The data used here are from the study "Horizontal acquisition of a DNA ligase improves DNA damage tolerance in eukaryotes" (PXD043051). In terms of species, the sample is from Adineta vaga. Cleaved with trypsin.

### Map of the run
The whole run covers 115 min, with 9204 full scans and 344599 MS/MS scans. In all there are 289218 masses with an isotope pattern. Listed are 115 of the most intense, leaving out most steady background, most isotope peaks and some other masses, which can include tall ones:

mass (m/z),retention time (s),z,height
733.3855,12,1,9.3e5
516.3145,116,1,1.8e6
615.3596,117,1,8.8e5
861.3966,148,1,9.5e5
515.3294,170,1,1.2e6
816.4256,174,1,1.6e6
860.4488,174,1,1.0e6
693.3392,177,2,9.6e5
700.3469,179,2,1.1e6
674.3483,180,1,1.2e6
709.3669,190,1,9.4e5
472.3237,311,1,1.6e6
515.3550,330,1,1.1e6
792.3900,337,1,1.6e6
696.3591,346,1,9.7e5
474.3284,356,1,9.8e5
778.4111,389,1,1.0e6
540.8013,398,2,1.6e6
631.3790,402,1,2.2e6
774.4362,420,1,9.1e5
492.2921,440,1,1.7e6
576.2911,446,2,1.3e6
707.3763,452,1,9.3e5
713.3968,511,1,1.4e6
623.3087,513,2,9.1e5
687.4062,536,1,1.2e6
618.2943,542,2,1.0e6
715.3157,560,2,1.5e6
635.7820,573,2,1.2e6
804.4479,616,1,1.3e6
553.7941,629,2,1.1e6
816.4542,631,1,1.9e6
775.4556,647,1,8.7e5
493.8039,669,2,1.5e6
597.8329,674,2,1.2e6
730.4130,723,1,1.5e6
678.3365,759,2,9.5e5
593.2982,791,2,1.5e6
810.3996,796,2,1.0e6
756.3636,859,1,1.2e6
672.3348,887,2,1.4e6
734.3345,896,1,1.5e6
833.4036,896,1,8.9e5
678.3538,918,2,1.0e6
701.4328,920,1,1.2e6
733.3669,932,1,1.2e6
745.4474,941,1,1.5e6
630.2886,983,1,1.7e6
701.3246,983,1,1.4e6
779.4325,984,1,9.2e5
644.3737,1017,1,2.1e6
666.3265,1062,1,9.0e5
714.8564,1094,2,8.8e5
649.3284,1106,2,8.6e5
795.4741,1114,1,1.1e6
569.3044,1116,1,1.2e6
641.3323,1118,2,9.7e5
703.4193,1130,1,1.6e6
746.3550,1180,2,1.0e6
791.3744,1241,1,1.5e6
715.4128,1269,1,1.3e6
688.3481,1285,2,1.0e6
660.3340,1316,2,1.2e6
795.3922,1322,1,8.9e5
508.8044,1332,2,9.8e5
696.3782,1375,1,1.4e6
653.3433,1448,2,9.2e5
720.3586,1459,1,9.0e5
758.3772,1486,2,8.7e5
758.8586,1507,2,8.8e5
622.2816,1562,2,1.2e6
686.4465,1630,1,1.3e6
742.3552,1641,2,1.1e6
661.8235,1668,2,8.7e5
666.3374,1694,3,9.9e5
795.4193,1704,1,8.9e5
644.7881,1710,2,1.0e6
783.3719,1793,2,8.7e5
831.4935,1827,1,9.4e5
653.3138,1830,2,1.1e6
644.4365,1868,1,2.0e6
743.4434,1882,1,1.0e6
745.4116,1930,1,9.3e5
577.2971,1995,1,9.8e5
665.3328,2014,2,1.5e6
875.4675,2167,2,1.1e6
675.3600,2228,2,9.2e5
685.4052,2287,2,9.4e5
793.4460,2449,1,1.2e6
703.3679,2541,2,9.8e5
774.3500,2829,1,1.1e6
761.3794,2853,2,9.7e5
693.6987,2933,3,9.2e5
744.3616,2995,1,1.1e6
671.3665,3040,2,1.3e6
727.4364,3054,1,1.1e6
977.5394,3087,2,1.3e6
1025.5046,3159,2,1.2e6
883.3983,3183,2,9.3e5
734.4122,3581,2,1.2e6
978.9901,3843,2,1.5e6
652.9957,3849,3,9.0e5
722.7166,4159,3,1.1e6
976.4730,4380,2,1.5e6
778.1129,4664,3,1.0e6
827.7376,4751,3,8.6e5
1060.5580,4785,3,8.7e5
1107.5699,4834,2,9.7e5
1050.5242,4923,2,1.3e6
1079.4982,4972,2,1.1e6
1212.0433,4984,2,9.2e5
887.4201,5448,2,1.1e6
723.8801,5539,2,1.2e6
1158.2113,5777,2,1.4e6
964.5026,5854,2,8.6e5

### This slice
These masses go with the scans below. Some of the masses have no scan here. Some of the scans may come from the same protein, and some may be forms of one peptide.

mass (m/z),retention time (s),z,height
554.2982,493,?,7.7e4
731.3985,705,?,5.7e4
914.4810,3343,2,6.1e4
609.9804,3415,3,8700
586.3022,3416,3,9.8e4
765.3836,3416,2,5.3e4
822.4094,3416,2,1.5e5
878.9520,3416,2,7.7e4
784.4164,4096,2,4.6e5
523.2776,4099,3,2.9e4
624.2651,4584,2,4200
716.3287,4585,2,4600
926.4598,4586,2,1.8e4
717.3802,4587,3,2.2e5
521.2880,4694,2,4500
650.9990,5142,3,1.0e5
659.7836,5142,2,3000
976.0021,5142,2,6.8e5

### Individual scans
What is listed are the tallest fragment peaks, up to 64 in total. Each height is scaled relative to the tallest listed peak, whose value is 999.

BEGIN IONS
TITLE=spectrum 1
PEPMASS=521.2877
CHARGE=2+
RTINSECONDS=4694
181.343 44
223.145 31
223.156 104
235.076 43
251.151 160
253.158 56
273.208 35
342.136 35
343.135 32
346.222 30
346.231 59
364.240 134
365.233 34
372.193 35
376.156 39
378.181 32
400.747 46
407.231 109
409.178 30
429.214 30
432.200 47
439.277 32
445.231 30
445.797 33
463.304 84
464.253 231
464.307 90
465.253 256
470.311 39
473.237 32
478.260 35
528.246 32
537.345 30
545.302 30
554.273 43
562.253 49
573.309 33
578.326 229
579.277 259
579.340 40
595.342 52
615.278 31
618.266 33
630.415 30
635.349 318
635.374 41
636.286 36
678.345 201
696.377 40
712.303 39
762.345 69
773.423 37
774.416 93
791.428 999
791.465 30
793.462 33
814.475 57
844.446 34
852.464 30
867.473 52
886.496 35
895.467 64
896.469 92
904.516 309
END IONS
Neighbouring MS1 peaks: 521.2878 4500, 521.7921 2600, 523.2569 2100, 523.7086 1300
Fragment matches: 223.145 b4-H2O++ | 223.156 a2 | 251.151 b2 | 346.222 b3-H2O | 364.240 b3 | 407.231 y3 | 463.304 b4 | 464.253 y4 | 562.253 y5-NH3 | 578.326 b5 | 579.277 y5 | 635.349 b6 | 678.345 y6 | 773.423 y7-H2O | 791.428 y7 | 867.473 a8 | 886.496 y8-H2O | 895.467 b8 | 904.516 y8
Candidate sequences:
1. HILVDGPYK: 99%

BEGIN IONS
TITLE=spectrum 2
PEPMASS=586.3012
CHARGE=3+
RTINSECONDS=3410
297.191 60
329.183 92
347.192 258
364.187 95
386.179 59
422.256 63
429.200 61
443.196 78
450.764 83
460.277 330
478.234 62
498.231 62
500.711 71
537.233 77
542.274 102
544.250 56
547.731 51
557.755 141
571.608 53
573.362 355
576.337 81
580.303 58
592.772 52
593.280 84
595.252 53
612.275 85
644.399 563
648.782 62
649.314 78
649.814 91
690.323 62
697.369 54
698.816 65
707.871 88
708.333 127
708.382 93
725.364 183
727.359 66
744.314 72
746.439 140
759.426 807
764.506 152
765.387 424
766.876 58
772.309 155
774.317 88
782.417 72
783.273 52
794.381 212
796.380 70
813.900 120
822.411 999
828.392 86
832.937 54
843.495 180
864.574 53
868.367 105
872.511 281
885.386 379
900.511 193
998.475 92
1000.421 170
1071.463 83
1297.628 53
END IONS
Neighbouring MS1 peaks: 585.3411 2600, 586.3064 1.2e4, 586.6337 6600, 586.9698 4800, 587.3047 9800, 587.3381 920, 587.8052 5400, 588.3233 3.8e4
Fragment matches: 329.183 y3-H2O | 347.192 y3 | 386.179 internal NDR | 443.196 b7++ | 460.277 y4 | 498.231 internal DRPE | 573.362 y5 | 580.303 prec-H2O+++ | 592.772 b10++ | 644.399 y6 | 649.314 b11++ | 649.814 b11++ isotope | 697.369 a6 | 707.871 y12++ | 708.333 b6-NH3 | 725.364 b6 | 759.426 y7 | 765.387 y13++ | 813.900 y14-NH3++ | 822.411 y14++ | 868.367 b7-NH3 | 872.511 y8 | 885.386 b7 | 998.475 b8 | 1297.628 b11
Candidate sequences:
1. INDRPEC(cam)LDALIEAK: 99%

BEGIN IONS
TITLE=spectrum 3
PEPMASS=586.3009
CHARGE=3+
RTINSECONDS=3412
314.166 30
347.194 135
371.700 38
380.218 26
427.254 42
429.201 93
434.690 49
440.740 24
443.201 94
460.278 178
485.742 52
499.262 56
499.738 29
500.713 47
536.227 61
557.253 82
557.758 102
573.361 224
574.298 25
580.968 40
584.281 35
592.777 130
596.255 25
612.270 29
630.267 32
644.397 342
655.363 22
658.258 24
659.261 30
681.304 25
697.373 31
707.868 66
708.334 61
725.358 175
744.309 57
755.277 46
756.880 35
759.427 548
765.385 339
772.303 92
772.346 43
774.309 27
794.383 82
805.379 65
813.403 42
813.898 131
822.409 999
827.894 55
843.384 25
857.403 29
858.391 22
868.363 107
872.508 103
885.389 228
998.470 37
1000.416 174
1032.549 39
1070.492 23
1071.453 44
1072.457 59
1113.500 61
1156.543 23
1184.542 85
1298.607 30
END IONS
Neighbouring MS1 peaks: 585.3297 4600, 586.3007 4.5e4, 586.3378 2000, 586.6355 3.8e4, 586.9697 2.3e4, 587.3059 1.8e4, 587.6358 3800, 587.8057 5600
Same precursor as scan 2 and at about the same time. The peaks in common include scan 2's y4, y5, y6, y7, y8, y12++, y13++ and y14++.
Fragment matches: 347.194 y3 | 371.700 y7-NH3++ | 380.218 y7++ | 427.254 internal ALIE | 434.690 b7-NH3++ | 443.201 b7++ | 460.278 y4 | 499.262 b4 | 499.738 b8++ | 557.253 b9++ | 557.758 b9++ isotope | 573.361 y5 | 592.777 b10++ | 644.397 y6 | 707.868 y12++ | 708.334 b6-NH3 | 725.358 b6 | 756.880 y13-NH3++ | 759.427 y7 | 765.385 y13++ | 813.403 y14-H2O++ | 813.898 y14-NH3++ | 822.409 y14++ | 868.363 b7-NH3 | 872.508 y8 | 885.389 b7 | 998.470 b8 | 1032.549 y9 | 1113.500 b9 | 1156.543 a10 | 1184.542 b10
Candidate sequences:
1. INDRPEC(cam)LDALIEAK: 99%

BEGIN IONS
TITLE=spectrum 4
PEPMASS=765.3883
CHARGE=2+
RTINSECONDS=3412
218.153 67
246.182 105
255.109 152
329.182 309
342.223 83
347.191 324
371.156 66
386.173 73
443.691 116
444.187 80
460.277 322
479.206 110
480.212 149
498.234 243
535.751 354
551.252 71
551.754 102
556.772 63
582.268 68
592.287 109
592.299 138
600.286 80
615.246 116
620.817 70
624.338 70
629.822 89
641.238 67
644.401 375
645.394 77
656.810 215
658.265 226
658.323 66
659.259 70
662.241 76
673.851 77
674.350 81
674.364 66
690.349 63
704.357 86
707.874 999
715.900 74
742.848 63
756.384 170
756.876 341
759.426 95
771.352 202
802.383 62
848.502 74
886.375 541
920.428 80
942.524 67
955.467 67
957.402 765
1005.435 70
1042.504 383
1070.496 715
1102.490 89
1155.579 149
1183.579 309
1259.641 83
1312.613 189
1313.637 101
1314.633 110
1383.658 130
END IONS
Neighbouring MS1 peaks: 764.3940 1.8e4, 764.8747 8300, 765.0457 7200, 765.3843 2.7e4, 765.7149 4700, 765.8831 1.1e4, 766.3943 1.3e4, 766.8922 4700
Against scan 3, this peptide measures about 227.12 Da lighter. The two peak together, so the shorter may have broken off the longer in the ion source. Shared peaks include scan 3's y3, y4, y6, y7 and y12++. Shifted by that mass, divided by the ion's charge: that scan's b6 to 498.234 (b4 here), b7 to 658.265 (b5 here), b8 to 771.352 (b6 here), b8++ to 386.173 (b6++ here), b9 to 886.375 (b7 here).
Fragment matches: 218.153 y2 | 255.109 b2-NH3 | 329.182 y3-H2O | 347.191 y3 | 386.173 b6++ | 443.691 b7++ | 460.277 y4 | 479.206 b8++ | 480.212 b4-H2O | 498.234 b4 | 535.751 b9++ | 592.287 b10++ | 615.246 internal PEC(cam)LD | 620.817 y11-H2O++ | 629.822 y11++ | 641.238 b5-NH3 | 644.401 y6 | 656.810 b11++ | 658.265 b5 | 707.874 y12++ | 756.384 prec-H2O++ | 756.876 prec-NH3++ | 759.426 y7 | 771.352 b6 | 886.375 b7 | 957.402 b8 | 1042.504 a9 | 1070.496 b9 | 1155.579 a10 | 1183.579 b10 | 1312.613 b11 | 1383.658 b12
Candidate sequences:
1. DRPEC(cam)LDALIEAK: 99%

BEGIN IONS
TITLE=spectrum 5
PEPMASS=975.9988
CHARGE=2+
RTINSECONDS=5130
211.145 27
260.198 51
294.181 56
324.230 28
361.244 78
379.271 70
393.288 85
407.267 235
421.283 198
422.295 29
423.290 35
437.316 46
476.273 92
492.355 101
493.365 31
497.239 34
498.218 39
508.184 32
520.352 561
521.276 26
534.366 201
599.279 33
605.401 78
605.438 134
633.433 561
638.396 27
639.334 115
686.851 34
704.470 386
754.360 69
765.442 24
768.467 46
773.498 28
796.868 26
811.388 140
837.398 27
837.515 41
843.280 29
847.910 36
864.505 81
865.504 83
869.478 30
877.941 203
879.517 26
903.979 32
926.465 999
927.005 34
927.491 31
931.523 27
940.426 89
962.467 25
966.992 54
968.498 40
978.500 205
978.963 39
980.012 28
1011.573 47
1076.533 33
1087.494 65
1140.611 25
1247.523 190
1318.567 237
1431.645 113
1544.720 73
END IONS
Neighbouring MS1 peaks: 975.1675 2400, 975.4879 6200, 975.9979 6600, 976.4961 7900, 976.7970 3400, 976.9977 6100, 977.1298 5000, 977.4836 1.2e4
Fragment matches: 211.145 internal PL | 260.198 y2 | 294.181 b3 | 324.230 internal PLI | 361.244 y3 | 379.271 a4 | 407.267 b4 | 421.283 internal PPLI | 437.316 internal PLII | 476.273 y4 | 492.355 a5 | 508.184 internal AC(cam)FE | 520.352 b5 | 534.366 internal PPLII | 605.401 internal PPLIIA | 605.438 a6 | 633.433 b6 | 639.334 y5 | 704.470 b7 | 754.360 y6 | 811.388 y7 | 864.505 b8 | 865.504 b8 isotope | 877.941 y15++ | 926.465 y16++ | 940.426 y8 | 966.992 prec-H2O++ | 1011.573 b9 | 1087.494 y9 | 1140.611 b10 | 1247.523 y10 | 1318.567 y11 | 1431.645 y12 | 1544.720 y13
Candidate sequences:
1. VPPLIIAC(cam)FEGDYDTIK: 99%

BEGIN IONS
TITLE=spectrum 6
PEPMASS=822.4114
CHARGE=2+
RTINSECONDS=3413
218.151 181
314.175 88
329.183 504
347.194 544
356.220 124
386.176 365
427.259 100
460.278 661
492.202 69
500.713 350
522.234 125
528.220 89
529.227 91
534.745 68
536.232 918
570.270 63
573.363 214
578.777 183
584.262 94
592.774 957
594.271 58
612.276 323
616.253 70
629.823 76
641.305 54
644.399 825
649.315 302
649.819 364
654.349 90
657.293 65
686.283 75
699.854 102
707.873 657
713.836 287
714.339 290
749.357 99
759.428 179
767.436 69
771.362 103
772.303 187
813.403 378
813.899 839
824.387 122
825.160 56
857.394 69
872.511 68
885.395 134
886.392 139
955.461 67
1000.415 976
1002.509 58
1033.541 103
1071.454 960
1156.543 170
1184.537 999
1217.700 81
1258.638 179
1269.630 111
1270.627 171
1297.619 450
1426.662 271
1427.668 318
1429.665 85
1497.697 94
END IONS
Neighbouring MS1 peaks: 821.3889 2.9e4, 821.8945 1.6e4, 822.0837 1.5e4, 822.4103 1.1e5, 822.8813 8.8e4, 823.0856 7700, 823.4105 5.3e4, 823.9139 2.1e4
Against scan 3, this peptide measures about 113.07 Da lighter. The two peak together, so the shorter may have broken off the longer in the ion source. The peaks in common include scan 3's y3, y4, y5, y6, y7, y8 and y12++. Moved by the same mass, divided by the ion's charge: that scan's b6 to 612.276 (b5 here), b7 to 772.303 (b6 here), b8 to 885.395 (b7 here), b9 to 1000.415 (b8 here), b9++ to 500.713 (b8++ here).
Fragment matches: 218.151 y2 | 329.183 y3-H2O | 347.194 y3 | 356.220 internal LIE | 386.176 b3 | 427.259 internal ALIE | 460.278 y4 | 492.202 b8-NH3++ | 500.713 b8++ | 536.232 b9++ | 573.363 y5 | 584.262 b10-NH3++ | 592.774 b10++ | 594.271 b5-H2O | 612.276 b5 | 629.823 y11++ | 644.399 y6 | 649.315 b11++ | 649.819 b11++ isotope | 686.283 internal PEC(cam)LDA | 707.873 y12++ | 713.836 b12++ | 714.339 b12++ isotope | 749.357 b13++ | 759.428 y7 | 772.303 b6 | 813.403 prec-H2O++ | 813.899 prec-NH3++ | 857.394 a7 | 872.511 y8 | 885.395 b7 | 886.392 b7 isotope | 1000.415 b8 | 1071.454 b9 | 1156.543 a10 | 1184.537 b10 | 1258.638 y11 | 1269.630 a11 | 1270.627 a11 isotope | 1297.619 b11 | 1426.662 b12 | 1427.668 b12 isotope | 1497.697 b13
Candidate sequences:
1. NDRPEC(cam)LDALIEAK: 99%

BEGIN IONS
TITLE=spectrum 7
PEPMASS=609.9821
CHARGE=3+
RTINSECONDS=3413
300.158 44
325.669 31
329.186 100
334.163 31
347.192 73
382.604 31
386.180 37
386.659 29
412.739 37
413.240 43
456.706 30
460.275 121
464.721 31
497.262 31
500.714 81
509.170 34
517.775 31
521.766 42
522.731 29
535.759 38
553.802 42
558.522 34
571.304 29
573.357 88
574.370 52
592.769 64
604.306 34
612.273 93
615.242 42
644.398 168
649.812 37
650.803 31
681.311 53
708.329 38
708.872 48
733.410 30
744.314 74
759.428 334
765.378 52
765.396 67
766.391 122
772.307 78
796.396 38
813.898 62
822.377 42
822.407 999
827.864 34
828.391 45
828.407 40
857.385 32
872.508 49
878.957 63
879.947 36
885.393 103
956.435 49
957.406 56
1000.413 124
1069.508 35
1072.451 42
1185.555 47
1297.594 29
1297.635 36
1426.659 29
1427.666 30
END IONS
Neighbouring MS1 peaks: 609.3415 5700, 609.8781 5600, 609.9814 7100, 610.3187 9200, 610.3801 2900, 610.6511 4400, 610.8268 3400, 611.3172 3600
Against scan 2, this peptide measures about 71.04 Da heavier. The two peak together, so the shorter may have broken off the longer in the ion source. Recurring here: that scan's y3, y4, y5, y6, y7, y8, y13++ and y14++. Shifted by that mass: scan 2's b6 to 796.396 (b7 here), b7 to 956.435 (b8 here), b8 to 1069.508 (b9 here).
Fragment matches: 300.158 internal LDA | 325.669 b6-NH3++ | 329.186 y3-H2O | 347.192 y3 | 386.180 internal NDR | 413.240 internal LDAL | 460.275 y4 | 573.357 y5 | 592.769 b10++ | 604.306 prec-NH3+++ | 615.242 internal PEC(cam)LD | 644.398 y6 | 759.428 y7 | 765.378 y13++ | 796.396 b7 | 813.898 y14-NH3++ | 822.407 y14++ | 872.508 y8 | 878.957 y15++ | 956.435 b8 | 1069.508 b9
Candidate sequences:
1. AINDRPEC(cam)LDALIEAK: 99%

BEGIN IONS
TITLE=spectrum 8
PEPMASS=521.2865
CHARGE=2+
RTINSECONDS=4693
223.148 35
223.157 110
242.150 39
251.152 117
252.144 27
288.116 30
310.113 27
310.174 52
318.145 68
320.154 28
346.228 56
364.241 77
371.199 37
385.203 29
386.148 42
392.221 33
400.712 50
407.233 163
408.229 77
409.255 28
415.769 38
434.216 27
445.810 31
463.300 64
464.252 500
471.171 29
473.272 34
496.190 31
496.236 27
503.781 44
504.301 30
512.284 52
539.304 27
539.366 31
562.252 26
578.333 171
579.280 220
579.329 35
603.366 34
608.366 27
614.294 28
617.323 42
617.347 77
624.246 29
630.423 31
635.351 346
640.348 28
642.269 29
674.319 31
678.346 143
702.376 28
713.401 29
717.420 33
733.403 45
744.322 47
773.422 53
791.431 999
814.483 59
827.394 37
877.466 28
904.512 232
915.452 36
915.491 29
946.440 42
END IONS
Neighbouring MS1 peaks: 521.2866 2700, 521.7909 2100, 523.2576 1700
Same precursor as scan 1 and at about the same time. The peaks in common include scan 1's b5, b6, y3, y4, y5, y6, y7 and y8.
Fragment matches: 223.148 b4-H2O++ | 223.157 a2 | 251.152 b2 | 310.174 y2 | 318.145 internal GPY | 346.228 b3-H2O | 364.241 b3 | 407.233 y3 | 463.300 b4 | 464.252 y4 | 512.284 prec-H2O++ | 562.252 y5-NH3 | 578.333 b5 | 579.280 y5 | 617.347 b6-H2O | 635.351 b6 | 678.346 y6 | 773.422 y7-H2O | 791.431 y7 | 877.466 b8-H2O | 904.512 y8
Candidate sequences:
1. HILVDGPYK: 99%

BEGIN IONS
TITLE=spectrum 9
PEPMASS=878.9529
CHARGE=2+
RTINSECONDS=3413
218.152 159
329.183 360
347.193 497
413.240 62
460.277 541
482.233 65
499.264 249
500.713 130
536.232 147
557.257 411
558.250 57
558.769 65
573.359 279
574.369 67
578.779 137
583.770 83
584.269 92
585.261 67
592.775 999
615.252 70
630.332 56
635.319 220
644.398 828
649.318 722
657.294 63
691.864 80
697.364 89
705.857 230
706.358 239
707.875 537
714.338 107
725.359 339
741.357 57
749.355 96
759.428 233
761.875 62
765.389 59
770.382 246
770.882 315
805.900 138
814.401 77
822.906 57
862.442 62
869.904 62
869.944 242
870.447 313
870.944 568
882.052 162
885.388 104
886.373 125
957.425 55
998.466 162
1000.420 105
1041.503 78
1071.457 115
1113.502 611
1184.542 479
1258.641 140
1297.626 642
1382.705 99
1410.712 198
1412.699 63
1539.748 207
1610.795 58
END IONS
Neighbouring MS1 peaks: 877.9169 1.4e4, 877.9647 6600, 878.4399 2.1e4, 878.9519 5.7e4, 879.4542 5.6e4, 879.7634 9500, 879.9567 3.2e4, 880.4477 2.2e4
The same neutral mass as scan 2, at another charge and at about the same time. The peaks in common include that scan's b11++, y3, y4, y5, y6, y7, y12++ and y13++.
Fragment matches: 218.152 y2 | 329.183 y3-H2O | 347.193 y3 | 413.240 internal LDAL | 460.277 y4 | 482.233 b4-NH3 | 499.264 b4 | 557.257 b9++ | 573.359 y5 | 583.770 b10-H2O++ | 584.269 b10-NH3++ | 592.775 b10++ | 644.398 y6 | 649.318 b11++ | 697.364 a6 | 705.857 b12++ | 706.358 b12++ isotope | 707.875 y12++ | 725.359 b6 | 759.428 y7 | 761.875 b13-NH3++ | 765.389 y13++ | 770.382 b13++ | 770.882 b13++ isotope | 805.900 b14++ | 869.944 prec-H2O++ | 870.447 prec-NH3++ | 870.944 prec-NH3++ isotope | 885.388 b7 | 998.466 b8 | 1113.502 b9 | 1184.542 b10 | 1258.641 y11 | 1297.626 b11 | 1410.712 b12 | 1539.748 b13 | 1610.795 b14
Candidate sequences:
1. INDRPEC(cam)LDALIEAK: 99%

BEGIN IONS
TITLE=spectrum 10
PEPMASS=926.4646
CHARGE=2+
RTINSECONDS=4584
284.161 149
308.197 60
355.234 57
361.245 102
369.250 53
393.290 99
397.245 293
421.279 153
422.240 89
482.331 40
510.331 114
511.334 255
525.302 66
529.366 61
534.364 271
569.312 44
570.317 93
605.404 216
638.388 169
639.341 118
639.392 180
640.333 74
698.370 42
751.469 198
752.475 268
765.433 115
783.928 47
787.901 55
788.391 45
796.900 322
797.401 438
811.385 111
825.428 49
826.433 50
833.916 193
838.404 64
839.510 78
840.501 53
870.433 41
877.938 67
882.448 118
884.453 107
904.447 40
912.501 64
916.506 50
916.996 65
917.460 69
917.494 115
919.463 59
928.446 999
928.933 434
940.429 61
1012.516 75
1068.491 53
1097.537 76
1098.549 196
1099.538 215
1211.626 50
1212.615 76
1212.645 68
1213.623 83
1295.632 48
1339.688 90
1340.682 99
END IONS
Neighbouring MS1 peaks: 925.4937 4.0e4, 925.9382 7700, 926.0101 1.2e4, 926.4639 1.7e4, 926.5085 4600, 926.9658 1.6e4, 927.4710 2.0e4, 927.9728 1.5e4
Compared with scan 5, the neutral mass is about 99.07 Da lighter. Recurring here: scan 5's y3, y5, y7, y8 and y15++. Shifted by that mass: that scan's b4 to 308.197 (b3 here), b5 to 421.279 (b4 here), b6 to 534.364 (b5 here), b7 to 605.404 (b6 here), b8 to 765.433 (b7 here).
Fragment matches: 308.197 b3 | 361.245 y3 | 393.290 a4 | 421.279 b4 | 534.364 b5 | 605.404 b6 | 639.341 y5 | 765.433 b7 | 811.385 y7 | 877.938 y15++ | 912.501 b8 | 917.460 prec-H2O++ | 940.429 y8
Candidate sequences:
1. PPLIIAC(cam)FEGDYDTIK: 99%

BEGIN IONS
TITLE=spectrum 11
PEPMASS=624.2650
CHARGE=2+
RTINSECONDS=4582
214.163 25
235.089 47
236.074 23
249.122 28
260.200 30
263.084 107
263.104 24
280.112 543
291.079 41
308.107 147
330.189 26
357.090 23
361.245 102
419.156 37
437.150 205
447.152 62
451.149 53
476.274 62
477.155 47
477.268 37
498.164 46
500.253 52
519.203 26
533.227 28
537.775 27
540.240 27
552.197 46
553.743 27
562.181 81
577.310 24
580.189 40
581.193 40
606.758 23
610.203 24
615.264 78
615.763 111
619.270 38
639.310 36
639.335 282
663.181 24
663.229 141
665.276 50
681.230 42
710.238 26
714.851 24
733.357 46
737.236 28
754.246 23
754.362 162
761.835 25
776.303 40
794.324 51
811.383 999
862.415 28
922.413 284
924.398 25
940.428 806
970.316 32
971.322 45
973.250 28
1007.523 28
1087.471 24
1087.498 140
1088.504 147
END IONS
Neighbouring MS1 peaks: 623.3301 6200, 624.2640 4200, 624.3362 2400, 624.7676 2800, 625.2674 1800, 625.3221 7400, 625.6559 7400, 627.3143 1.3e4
Compared with scan 10, the neutral mass is about 604.40 Da lighter. The peaks in common include scan 10's y3, y5, y7 and y8. Shifted by that mass: scan 10's b8 to 308.107 (b2 here).
Fragment matches: 260.200 y2 | 280.112 a2 | 308.107 b2 | 361.245 y3 | 437.150 b3 | 451.149 internal GDYD | 476.274 y4 | 615.264 prec-H2O++ | 615.763 prec-H2O++ isotope | 639.335 y5 | 754.246 b6-H2O | 754.362 y6 | 811.383 y7 | 922.413 y8-H2O | 940.428 y8 | 1087.498 y9 | 1088.504 y9 isotope
Candidate sequences:
1. C(cam)FEGDYDTIK: 99%

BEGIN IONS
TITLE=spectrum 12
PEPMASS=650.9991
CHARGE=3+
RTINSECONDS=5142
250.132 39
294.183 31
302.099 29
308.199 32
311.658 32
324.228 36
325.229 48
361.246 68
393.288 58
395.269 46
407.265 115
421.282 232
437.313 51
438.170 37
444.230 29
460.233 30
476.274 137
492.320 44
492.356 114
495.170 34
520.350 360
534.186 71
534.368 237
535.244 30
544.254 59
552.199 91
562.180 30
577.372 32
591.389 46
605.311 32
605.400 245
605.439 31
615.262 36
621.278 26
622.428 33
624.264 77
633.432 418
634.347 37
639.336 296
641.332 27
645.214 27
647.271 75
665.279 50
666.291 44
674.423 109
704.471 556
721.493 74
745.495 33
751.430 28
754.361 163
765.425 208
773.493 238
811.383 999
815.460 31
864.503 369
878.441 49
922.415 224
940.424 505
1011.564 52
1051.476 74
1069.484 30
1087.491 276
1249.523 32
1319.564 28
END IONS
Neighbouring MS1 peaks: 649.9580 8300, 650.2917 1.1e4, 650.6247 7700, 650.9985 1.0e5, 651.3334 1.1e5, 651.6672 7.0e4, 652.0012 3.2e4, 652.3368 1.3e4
The same neutral mass as scan 5, at another charge and at about the same time. Recurring here: that scan's b9, y3, y4, y5, y6, y7, y8 and y9.
Fragment matches: 294.183 b3 | 302.099 internal EGD | 308.199 internal PPL | 311.658 y5-NH3++ | 324.228 internal PLI | 361.246 y3 | 407.265 b4 | 421.282 internal PPLI | 437.313 internal PLII | 476.274 y4 | 492.356 a5 | 495.170 internal DYDT | 520.350 b5 | 534.368 internal PPLII | 535.244 y9-H2O++ | 544.254 y9++ | 605.400 internal PPLIIA | 605.439 a6 | 615.262 y10-H2O++ | 624.264 y10++ | 633.432 b6 | 639.336 y5 | 704.471 b7 | 754.361 y6 | 811.383 y7 | 864.503 b8 | 922.415 y8-H2O | 940.424 y8 | 1011.564 b9 | 1069.484 y9-H2O | 1087.491 y9
Candidate sequences:
1. VPPLIIAC(cam)FEGDYDTIK: 99%

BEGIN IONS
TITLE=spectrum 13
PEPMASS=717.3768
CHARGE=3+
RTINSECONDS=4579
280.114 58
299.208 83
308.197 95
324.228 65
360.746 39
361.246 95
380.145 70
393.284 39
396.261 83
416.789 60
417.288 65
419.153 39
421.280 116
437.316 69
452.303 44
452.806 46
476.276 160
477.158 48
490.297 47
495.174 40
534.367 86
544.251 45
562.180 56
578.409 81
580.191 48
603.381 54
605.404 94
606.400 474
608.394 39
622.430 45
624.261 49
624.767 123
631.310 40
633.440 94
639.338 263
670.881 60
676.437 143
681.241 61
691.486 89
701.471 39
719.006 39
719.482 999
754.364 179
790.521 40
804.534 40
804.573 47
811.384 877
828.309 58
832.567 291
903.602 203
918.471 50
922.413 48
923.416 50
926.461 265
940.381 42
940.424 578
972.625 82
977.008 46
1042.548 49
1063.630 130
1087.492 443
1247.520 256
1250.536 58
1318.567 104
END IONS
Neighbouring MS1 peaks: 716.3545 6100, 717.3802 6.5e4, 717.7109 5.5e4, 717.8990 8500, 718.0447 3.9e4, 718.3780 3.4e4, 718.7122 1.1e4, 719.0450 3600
Compared with scan 5, the neutral mass is about 199.13 Da heavier. Recurring here: scan 5's y5, y6, y7, y8, y9, y10, y11 and y16++.
Fragment matches: 308.197 internal PPL | 324.228 internal PLI | 361.246 y3 | 380.145 internal YDT | 421.280 internal PPLI | 437.316 internal PLII | 476.276 y4 | 495.174 internal DYDT | 534.367 internal PPLII | 544.251 y9++ | 605.404 internal PPLIIA | 624.261 y10++ | 639.338 y5 | 754.364 y6 | 811.384 y7 | 922.413 y8-H2O | 923.416 y8-NH3 | 926.461 y16++ | 940.424 y8 | 1087.492 y9 | 1247.520 y10 | 1318.567 y11
Candidate sequences:
1. AQVPPLIIAC(cam)FEGDYDTIK: 90%

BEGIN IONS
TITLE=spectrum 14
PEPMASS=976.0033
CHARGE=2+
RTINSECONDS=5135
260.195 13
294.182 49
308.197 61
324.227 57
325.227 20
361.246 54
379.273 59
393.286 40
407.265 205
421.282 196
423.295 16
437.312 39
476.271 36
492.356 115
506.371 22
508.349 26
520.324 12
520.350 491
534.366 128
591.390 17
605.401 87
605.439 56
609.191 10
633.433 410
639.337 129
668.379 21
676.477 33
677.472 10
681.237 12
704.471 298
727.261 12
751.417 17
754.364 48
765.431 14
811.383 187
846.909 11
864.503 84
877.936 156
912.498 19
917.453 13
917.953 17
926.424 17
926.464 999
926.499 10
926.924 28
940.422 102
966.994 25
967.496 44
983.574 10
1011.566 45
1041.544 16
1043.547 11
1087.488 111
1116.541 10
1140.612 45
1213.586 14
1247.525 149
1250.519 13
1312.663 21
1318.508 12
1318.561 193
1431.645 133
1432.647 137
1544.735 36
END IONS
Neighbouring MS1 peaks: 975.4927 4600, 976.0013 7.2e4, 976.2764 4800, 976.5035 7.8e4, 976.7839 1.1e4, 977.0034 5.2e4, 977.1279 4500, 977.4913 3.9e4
The same precursor as scan 5 and at about the same time. Shared peaks include that scan's y8, y9, y10, y11, y12, y13, y15++ and y16++.
Fragment matches: 260.195 y2 | 294.182 b3 | 308.197 internal PPL | 324.227 internal PLI | 361.246 y3 | 379.273 a4 | 407.265 b4 | 421.282 internal PPLI | 437.312 internal PLII | 476.271 y4 | 492.356 a5 | 508.349 internal PLIIA | 520.350 b5 | 534.366 internal PPLII | 605.401 internal PPLIIA | 605.439 a6 | 633.433 b6 | 639.337 y5 | 668.379 internal PLIIAC(cam) | 676.477 a7 | 704.471 b7 | 754.364 y6 | 811.383 y7 | 864.503 b8 | 877.936 y15++ | 917.453 y16-H2O++ | 917.953 y16-NH3++ | 926.464 y16++ | 940.422 y8 | 966.994 prec-H2O++ | 967.496 prec-H2O++ isotope | 983.574 a9 | 1011.566 b9 | 1087.488 y9 | 1140.612 b10 | 1247.525 y10 | 1312.663 b12 | 1318.561 y11 | 1431.645 y12 | 1432.647 y12 isotope | 1544.735 y13
Candidate sequences:
1. VPPLIIAC(cam)FEGDYDTIK: 99%

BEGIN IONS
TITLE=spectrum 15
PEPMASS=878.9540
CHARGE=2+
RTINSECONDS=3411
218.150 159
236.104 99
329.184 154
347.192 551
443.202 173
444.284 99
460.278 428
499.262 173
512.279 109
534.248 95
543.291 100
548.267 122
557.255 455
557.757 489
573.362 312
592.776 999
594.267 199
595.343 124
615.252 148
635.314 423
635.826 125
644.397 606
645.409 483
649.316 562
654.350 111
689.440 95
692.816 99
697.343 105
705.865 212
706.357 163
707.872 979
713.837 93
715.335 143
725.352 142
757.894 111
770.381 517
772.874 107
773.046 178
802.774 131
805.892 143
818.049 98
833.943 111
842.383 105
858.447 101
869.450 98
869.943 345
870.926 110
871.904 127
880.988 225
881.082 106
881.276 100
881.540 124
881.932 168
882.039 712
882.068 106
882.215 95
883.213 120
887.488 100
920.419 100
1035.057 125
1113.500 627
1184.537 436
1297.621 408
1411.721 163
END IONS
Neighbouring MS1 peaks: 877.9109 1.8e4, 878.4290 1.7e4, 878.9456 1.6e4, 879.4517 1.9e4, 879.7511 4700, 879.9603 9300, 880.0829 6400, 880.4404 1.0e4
Same precursor as scan 9 and at about the same time. Shared peaks include that scan's b13++, b14++, y2, y3, y4, y5, y6 and y12++.
Fragment matches: 218.150 y2 | 329.184 y3-H2O | 347.192 y3 | 443.202 b7++ | 460.278 y4 | 499.262 b4 | 557.255 b9++ | 557.757 b9++ isotope | 573.362 y5 | 592.776 b10++ | 644.397 y6 | 649.316 b11++ | 697.343 b12-NH3++ | 705.865 b12++ | 707.872 y12++ | 725.352 b6 | 770.381 b13++ | 805.892 b14++ | 869.943 prec-H2O++ | 1113.500 b9 | 1184.537 b10 | 1297.621 b11
Candidate sequences:
1. INDRPEC(cam)LDALIEAK: 99%

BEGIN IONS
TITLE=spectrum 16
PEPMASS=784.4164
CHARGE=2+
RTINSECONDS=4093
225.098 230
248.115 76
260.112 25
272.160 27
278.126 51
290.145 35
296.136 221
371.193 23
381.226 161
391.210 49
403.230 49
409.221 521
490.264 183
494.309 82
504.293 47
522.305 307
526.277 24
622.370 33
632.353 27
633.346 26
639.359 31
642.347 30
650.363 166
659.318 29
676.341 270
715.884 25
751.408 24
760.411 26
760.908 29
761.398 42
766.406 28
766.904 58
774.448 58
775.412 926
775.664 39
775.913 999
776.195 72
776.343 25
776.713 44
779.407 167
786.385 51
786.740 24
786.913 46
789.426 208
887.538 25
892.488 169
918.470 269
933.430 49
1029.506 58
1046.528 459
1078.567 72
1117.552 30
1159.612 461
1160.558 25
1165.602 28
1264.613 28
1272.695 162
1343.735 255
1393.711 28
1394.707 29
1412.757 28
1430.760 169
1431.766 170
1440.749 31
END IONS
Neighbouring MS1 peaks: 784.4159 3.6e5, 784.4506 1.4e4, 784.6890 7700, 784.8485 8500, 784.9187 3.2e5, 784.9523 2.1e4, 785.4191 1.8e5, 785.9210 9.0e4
Fragment matches: 225.098 a2 | 290.145 y2 | 403.230 y3 | 490.264 y4 | 659.318 y5-NH3 | 676.341 y5 | 715.884 y12++ | 751.408 a7 | 761.398 b7-H2O | 775.412 prec-H2O++ | 775.913 prec-H2O++ isotope | 779.407 b7 | 789.426 y6 | 892.488 b8 | 1078.567 b9 | 1165.602 b10 | 1393.711 b12 | 1394.707 b12 isotope | 1412.757 y12-H2O | 1430.760 y12 | 1431.766 y12 isotope
Candidate sequences:
1. HDDVLKAIWSIDR: 99%

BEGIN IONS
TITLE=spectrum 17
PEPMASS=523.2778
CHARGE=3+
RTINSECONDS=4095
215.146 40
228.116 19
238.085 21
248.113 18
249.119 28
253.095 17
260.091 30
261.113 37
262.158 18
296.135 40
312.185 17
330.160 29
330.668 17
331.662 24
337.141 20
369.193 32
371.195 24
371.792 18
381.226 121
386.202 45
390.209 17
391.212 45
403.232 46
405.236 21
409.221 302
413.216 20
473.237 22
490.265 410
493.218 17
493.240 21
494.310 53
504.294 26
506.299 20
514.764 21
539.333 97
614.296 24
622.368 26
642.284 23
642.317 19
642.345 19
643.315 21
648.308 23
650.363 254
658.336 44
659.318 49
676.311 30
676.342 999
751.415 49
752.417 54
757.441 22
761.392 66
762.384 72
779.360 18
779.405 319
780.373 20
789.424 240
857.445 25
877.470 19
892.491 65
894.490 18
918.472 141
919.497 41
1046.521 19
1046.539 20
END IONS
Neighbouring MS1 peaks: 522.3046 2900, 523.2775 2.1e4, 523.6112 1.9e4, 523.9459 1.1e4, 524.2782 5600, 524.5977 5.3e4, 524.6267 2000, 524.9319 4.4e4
The same neutral mass as scan 16, at another charge and at about the same time. The peaks in common include scan 16's b7, b8, y3, y4, y5 and y6.
Fragment matches: 253.095 b2 | 330.160 y5-NH3++ | 386.202 y3-NH3 | 390.209 b7++ | 403.232 y3 | 473.237 y4-NH3 | 490.265 y4 | 658.336 y5-H2O | 659.318 y5-NH3 | 676.342 y5 | 751.415 a7 | 761.392 b7-H2O | 762.384 b7-NH3 | 779.405 b7 | 789.424 y6 | 892.491 b8
Candidate sequences:
1. HDDVLKAIWSIDR: 90%

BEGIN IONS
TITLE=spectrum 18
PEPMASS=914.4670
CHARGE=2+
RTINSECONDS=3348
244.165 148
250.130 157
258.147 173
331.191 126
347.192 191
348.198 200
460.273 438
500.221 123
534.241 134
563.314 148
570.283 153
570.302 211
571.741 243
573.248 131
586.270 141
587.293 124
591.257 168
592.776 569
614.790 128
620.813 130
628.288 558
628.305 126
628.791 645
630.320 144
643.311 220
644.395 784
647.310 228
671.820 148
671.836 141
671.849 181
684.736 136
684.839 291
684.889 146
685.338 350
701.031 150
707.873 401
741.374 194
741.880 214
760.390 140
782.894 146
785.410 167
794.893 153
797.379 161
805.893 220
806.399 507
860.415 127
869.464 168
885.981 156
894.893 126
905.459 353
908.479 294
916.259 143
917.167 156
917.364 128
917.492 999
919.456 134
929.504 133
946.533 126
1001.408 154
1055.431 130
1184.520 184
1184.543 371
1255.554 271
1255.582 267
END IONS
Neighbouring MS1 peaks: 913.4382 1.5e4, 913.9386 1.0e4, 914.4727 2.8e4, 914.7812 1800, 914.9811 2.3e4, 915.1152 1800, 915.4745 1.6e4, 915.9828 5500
Fragment matches: 347.192 y3 | 460.273 y4 | 500.221 internal PEC(cam)L | 570.302 b5 | 592.776 b10++ | 620.813 y11-H2O++ | 628.288 b11++ | 628.791 b11++ isotope | 644.395 y6 | 684.839 b12++ | 685.338 b12++ isotope | 707.873 y12++ | 741.374 b13++ | 741.880 b13++ isotope | 797.379 b14-NH3++ | 805.893 b14++ | 905.459 prec-H2O++ | 1184.543 b10 | 1255.582 b11
Candidate sequences:
1. AINDRPEC(cam)LDALIEAK: 45%

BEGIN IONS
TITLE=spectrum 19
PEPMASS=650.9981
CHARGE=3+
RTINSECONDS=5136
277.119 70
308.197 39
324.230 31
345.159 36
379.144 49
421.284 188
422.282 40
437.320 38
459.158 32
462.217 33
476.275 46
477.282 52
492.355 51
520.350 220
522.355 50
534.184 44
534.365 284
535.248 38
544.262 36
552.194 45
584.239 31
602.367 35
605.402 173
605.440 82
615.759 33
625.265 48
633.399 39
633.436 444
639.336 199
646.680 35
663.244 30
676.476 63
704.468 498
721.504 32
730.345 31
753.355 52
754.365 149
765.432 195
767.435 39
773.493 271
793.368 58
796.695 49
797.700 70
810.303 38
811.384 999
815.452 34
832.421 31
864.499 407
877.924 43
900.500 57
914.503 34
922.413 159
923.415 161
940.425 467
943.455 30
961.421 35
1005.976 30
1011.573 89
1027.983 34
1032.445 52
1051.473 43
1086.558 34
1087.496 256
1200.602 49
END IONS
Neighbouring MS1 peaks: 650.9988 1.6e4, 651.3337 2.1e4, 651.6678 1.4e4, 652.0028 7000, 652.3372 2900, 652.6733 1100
The same precursor as scan 12 and at about the same time. The peaks in common include that scan's b8, b9, y4, y5, y6, y7, y8 and y9.
Fragment matches: 277.119 internal FE | 308.197 internal PPL | 324.230 internal PLI | 345.159 internal IAC(cam) | 379.144 internal AC(cam)F | 421.284 internal PPLI | 476.275 y4 | 492.355 a5 | 520.350 b5 | 534.365 internal PPLII | 535.248 y9-H2O++ | 605.402 internal PPLIIA | 605.440 a6 | 615.759 y10-NH3++ | 633.436 b6 | 639.336 y5 | 676.476 a7 | 704.468 b7 | 754.365 y6 | 793.368 y7-H2O | 811.384 y7 | 864.499 b8 | 922.413 y8-H2O | 923.415 y8-NH3 | 940.425 y8 | 1011.573 b9 | 1087.496 y9
Candidate sequences:
1. VPPLIIAC(cam)FEGDYDTIK: 99%

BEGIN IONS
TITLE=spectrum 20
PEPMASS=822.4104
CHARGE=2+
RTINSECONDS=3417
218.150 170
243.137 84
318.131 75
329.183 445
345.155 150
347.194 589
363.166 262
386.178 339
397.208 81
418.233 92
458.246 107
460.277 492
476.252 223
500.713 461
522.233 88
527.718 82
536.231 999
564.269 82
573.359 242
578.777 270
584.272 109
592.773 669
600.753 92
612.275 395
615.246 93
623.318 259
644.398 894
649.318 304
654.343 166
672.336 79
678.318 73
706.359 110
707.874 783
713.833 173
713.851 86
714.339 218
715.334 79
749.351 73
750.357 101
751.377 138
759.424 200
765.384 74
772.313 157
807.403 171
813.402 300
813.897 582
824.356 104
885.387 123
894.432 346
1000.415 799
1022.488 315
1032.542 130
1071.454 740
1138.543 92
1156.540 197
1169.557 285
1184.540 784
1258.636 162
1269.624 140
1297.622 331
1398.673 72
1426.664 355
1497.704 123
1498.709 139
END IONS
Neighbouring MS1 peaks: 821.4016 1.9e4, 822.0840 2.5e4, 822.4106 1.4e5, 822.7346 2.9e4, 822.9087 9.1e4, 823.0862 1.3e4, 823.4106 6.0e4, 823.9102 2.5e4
The same precursor as scan 6 and at about the same time. Recurring here: scan 6's y2, y3, y4, y5, y6, y7, y11 and y12++.
Fragment matches: 218.150 y2 | 329.183 y3-H2O | 347.194 y3 | 386.178 b3 | 460.277 y4 | 500.713 b8++ | 527.718 b9-NH3++ | 536.231 b9++ | 573.359 y5 | 592.773 b10++ | 612.275 b5 | 615.246 internal PEC(cam)LD | 644.398 y6 | 649.318 b11++ | 707.874 y12++ | 713.833 b12++ | 714.339 b12++ isotope | 749.351 b13++ | 759.424 y7 | 765.384 y13++ | 772.313 b6 | 813.402 prec-H2O++ | 813.897 prec-NH3++ | 885.387 b7 | 1000.415 b8 | 1032.542 y9 | 1071.454 b9 | 1156.540 a10 | 1184.540 b10 | 1258.636 y11 | 1269.624 a11 | 1297.622 b11 | 1398.673 a12 | 1426.664 b12 | 1497.704 b13 | 1498.709 b13 isotope
Candidate sequences:
1. NDRPEC(cam)LDALIEAK: 99%

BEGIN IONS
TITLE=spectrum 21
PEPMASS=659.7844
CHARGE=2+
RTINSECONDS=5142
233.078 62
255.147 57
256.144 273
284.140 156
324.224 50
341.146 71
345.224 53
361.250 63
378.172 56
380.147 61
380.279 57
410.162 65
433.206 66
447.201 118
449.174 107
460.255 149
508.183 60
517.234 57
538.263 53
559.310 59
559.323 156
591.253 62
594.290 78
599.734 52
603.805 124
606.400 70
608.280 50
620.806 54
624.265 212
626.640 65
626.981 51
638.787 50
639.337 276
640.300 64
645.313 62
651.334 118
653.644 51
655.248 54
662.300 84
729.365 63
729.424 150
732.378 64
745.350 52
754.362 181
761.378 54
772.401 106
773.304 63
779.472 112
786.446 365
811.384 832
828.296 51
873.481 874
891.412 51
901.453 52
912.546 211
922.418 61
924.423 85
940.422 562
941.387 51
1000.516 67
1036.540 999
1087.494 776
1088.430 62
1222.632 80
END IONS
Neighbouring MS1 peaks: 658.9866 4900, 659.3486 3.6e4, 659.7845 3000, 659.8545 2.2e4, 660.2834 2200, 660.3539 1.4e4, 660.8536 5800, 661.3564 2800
Against scan 11, this peptide measures about 71.04 Da heavier. Shared peaks include that scan's y3, y5, y6, y7, y8 and y9. Moved by the same mass: scan 11's b3 to 508.183 (b4 here).
Fragment matches: 361.250 y3 | 380.147 internal YDT | 508.183 b4 | 624.265 y10++ | 639.337 y5 | 754.362 y6 | 811.384 y7 | 922.418 y8-H2O | 940.422 y8 | 1087.494 y9
Candidate sequences:
1. AC(cam)FEGDYDTIK: 99%

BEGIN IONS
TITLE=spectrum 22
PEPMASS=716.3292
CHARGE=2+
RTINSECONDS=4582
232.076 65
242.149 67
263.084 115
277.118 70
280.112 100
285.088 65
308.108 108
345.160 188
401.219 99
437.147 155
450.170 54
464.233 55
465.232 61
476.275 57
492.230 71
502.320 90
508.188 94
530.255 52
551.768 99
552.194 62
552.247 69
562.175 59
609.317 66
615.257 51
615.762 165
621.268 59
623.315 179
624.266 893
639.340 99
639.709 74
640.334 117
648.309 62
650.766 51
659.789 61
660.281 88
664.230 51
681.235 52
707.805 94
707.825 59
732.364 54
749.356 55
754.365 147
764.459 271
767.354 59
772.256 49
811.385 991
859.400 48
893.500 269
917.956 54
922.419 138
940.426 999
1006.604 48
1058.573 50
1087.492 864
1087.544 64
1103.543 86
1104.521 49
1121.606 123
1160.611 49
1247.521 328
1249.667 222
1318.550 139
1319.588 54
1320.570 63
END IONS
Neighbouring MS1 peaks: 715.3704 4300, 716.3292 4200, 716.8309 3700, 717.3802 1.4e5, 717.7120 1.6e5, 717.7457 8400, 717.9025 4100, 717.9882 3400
Relative to scan 21, the neutral mass is about 113.09 Da heavier. The peaks in common include scan 21's y5, y6, y7, y8, y9 and y10++. Moved by the same mass: that scan's b4 to 621.268 (b5 here).
Fragment matches: 232.076 internal AC(cam) | 277.118 internal FE | 280.112 internal C(cam)F-CO | 308.108 internal C(cam)F | 345.160 b3 | 437.147 internal C(cam)FE | 464.233 a4 | 476.275 y4 | 492.230 b4 | 508.188 internal AC(cam)FE | 615.257 y10-H2O++ | 615.762 y10-NH3++ | 621.268 b5 | 624.266 y10++ | 639.340 y5 | 650.766 y11-H2O++ | 659.789 y11++ | 660.281 b6-H2O | 707.805 prec-NH3++ | 754.365 y6 | 811.385 y7 | 922.419 y8-H2O | 940.426 y8 | 1087.492 y9 | 1247.521 y10 | 1318.550 y11
Candidate sequences:
1. IAC(cam)FEGDYDTIK: 99%

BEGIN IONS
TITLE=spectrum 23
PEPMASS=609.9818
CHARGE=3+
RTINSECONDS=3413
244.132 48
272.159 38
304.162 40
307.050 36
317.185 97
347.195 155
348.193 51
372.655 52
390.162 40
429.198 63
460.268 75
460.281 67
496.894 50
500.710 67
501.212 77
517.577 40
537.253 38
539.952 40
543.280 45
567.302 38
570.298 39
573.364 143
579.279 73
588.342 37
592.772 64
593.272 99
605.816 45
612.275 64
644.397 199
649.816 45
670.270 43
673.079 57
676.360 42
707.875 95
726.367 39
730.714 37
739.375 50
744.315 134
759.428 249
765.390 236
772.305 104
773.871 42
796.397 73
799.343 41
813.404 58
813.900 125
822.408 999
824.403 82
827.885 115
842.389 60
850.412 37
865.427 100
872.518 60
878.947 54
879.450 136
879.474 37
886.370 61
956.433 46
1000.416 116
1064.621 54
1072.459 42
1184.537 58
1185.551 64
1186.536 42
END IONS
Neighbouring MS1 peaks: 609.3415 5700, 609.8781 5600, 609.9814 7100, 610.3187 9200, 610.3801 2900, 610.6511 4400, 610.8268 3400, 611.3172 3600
Same precursor as scan 7 and at about the same time. Shared peaks include that scan's y4, y5, y6, y7, y8, y13++, y14++ and y15++.
Fragment matches: 347.195 y3 | 460.281 y4 | 570.298 b5 | 573.364 y5 | 592.772 b10++ | 644.397 y6 | 707.875 y12++ | 759.428 y7 | 765.390 y13++ | 796.397 b7 | 813.404 y14-H2O++ | 813.900 y14-NH3++ | 822.408 y14++ | 872.518 y8 | 878.947 y15++ | 956.433 b8 | 1184.537 b10
Candidate sequences:
1. AINDRPEC(cam)LDALIEAK: 99%

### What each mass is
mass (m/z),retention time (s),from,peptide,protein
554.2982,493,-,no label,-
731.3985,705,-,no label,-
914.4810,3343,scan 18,AINDRPEC(cam)LDALIEAK (only a guess),"Uncharacterized protein (A0A814UUW6), if the peptide is right"
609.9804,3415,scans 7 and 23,AINDRPEC(cam)LDALIEAK,Uncharacterized protein (A0A814UUW6)
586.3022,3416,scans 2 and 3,INDRPEC(cam)LDALIEAK,Uncharacterized protein (A0A814UUW6)
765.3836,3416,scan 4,DRPEC(cam)LDALIEAK,Uncharacterized protein (A0A814UUW6)
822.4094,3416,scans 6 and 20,NDRPEC(cam)LDALIEAK,Uncharacterized protein (A0A814UUW6)
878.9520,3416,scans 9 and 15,INDRPEC(cam)LDALIEAK,Uncharacterized protein (A0A814UUW6)
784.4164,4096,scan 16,HDDVLKAIWSIDR,Uncharacterized protein (A0A814UUW6)
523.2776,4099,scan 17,HDDVLKAIWSIDR,Uncharacterized protein (A0A814UUW6)
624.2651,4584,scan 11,C(cam)FEGDYDTIK,Uncharacterized protein (A0A814UUW6)
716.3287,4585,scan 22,IAC(cam)FEGDYDTIK,Uncharacterized protein (A0A814UUW6)
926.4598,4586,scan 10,PPLIIAC(cam)FEGDYDTIK,Uncharacterized protein (A0A814UUW6)
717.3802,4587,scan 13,AQVPPLIIAC(cam)FEGDYDTIK,Uncharacterized protein (A0A814UUW6)
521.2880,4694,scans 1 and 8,HILVDGPYK,Uncharacterized protein (A0A814UUW6)
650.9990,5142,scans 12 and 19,VPPLIIAC(cam)FEGDYDTIK,Uncharacterized protein (A0A814UUW6)
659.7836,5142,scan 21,AC(cam)FEGDYDTIK,Uncharacterized protein (A0A814UUW6)
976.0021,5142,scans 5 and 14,VPPLIIAC(cam)FEGDYDTIK,Uncharacterized protein (A0A814UUW6)

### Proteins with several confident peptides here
- Scans 1, 2, 3, 4, 5, 6, 7, 8, 9, 10, 11, 12, 13, 14, 15, 16, 17, 19, 20, 21, 22 and 23: 12 peptides of Uncharacterized protein (IZO911_LOCUS24513, A0A814UUW6, Adineta steineri). These scans cover residues 14-26, 62-80, 102-110 and 148-163 of its 295 residues. Scan 18 may belong here too.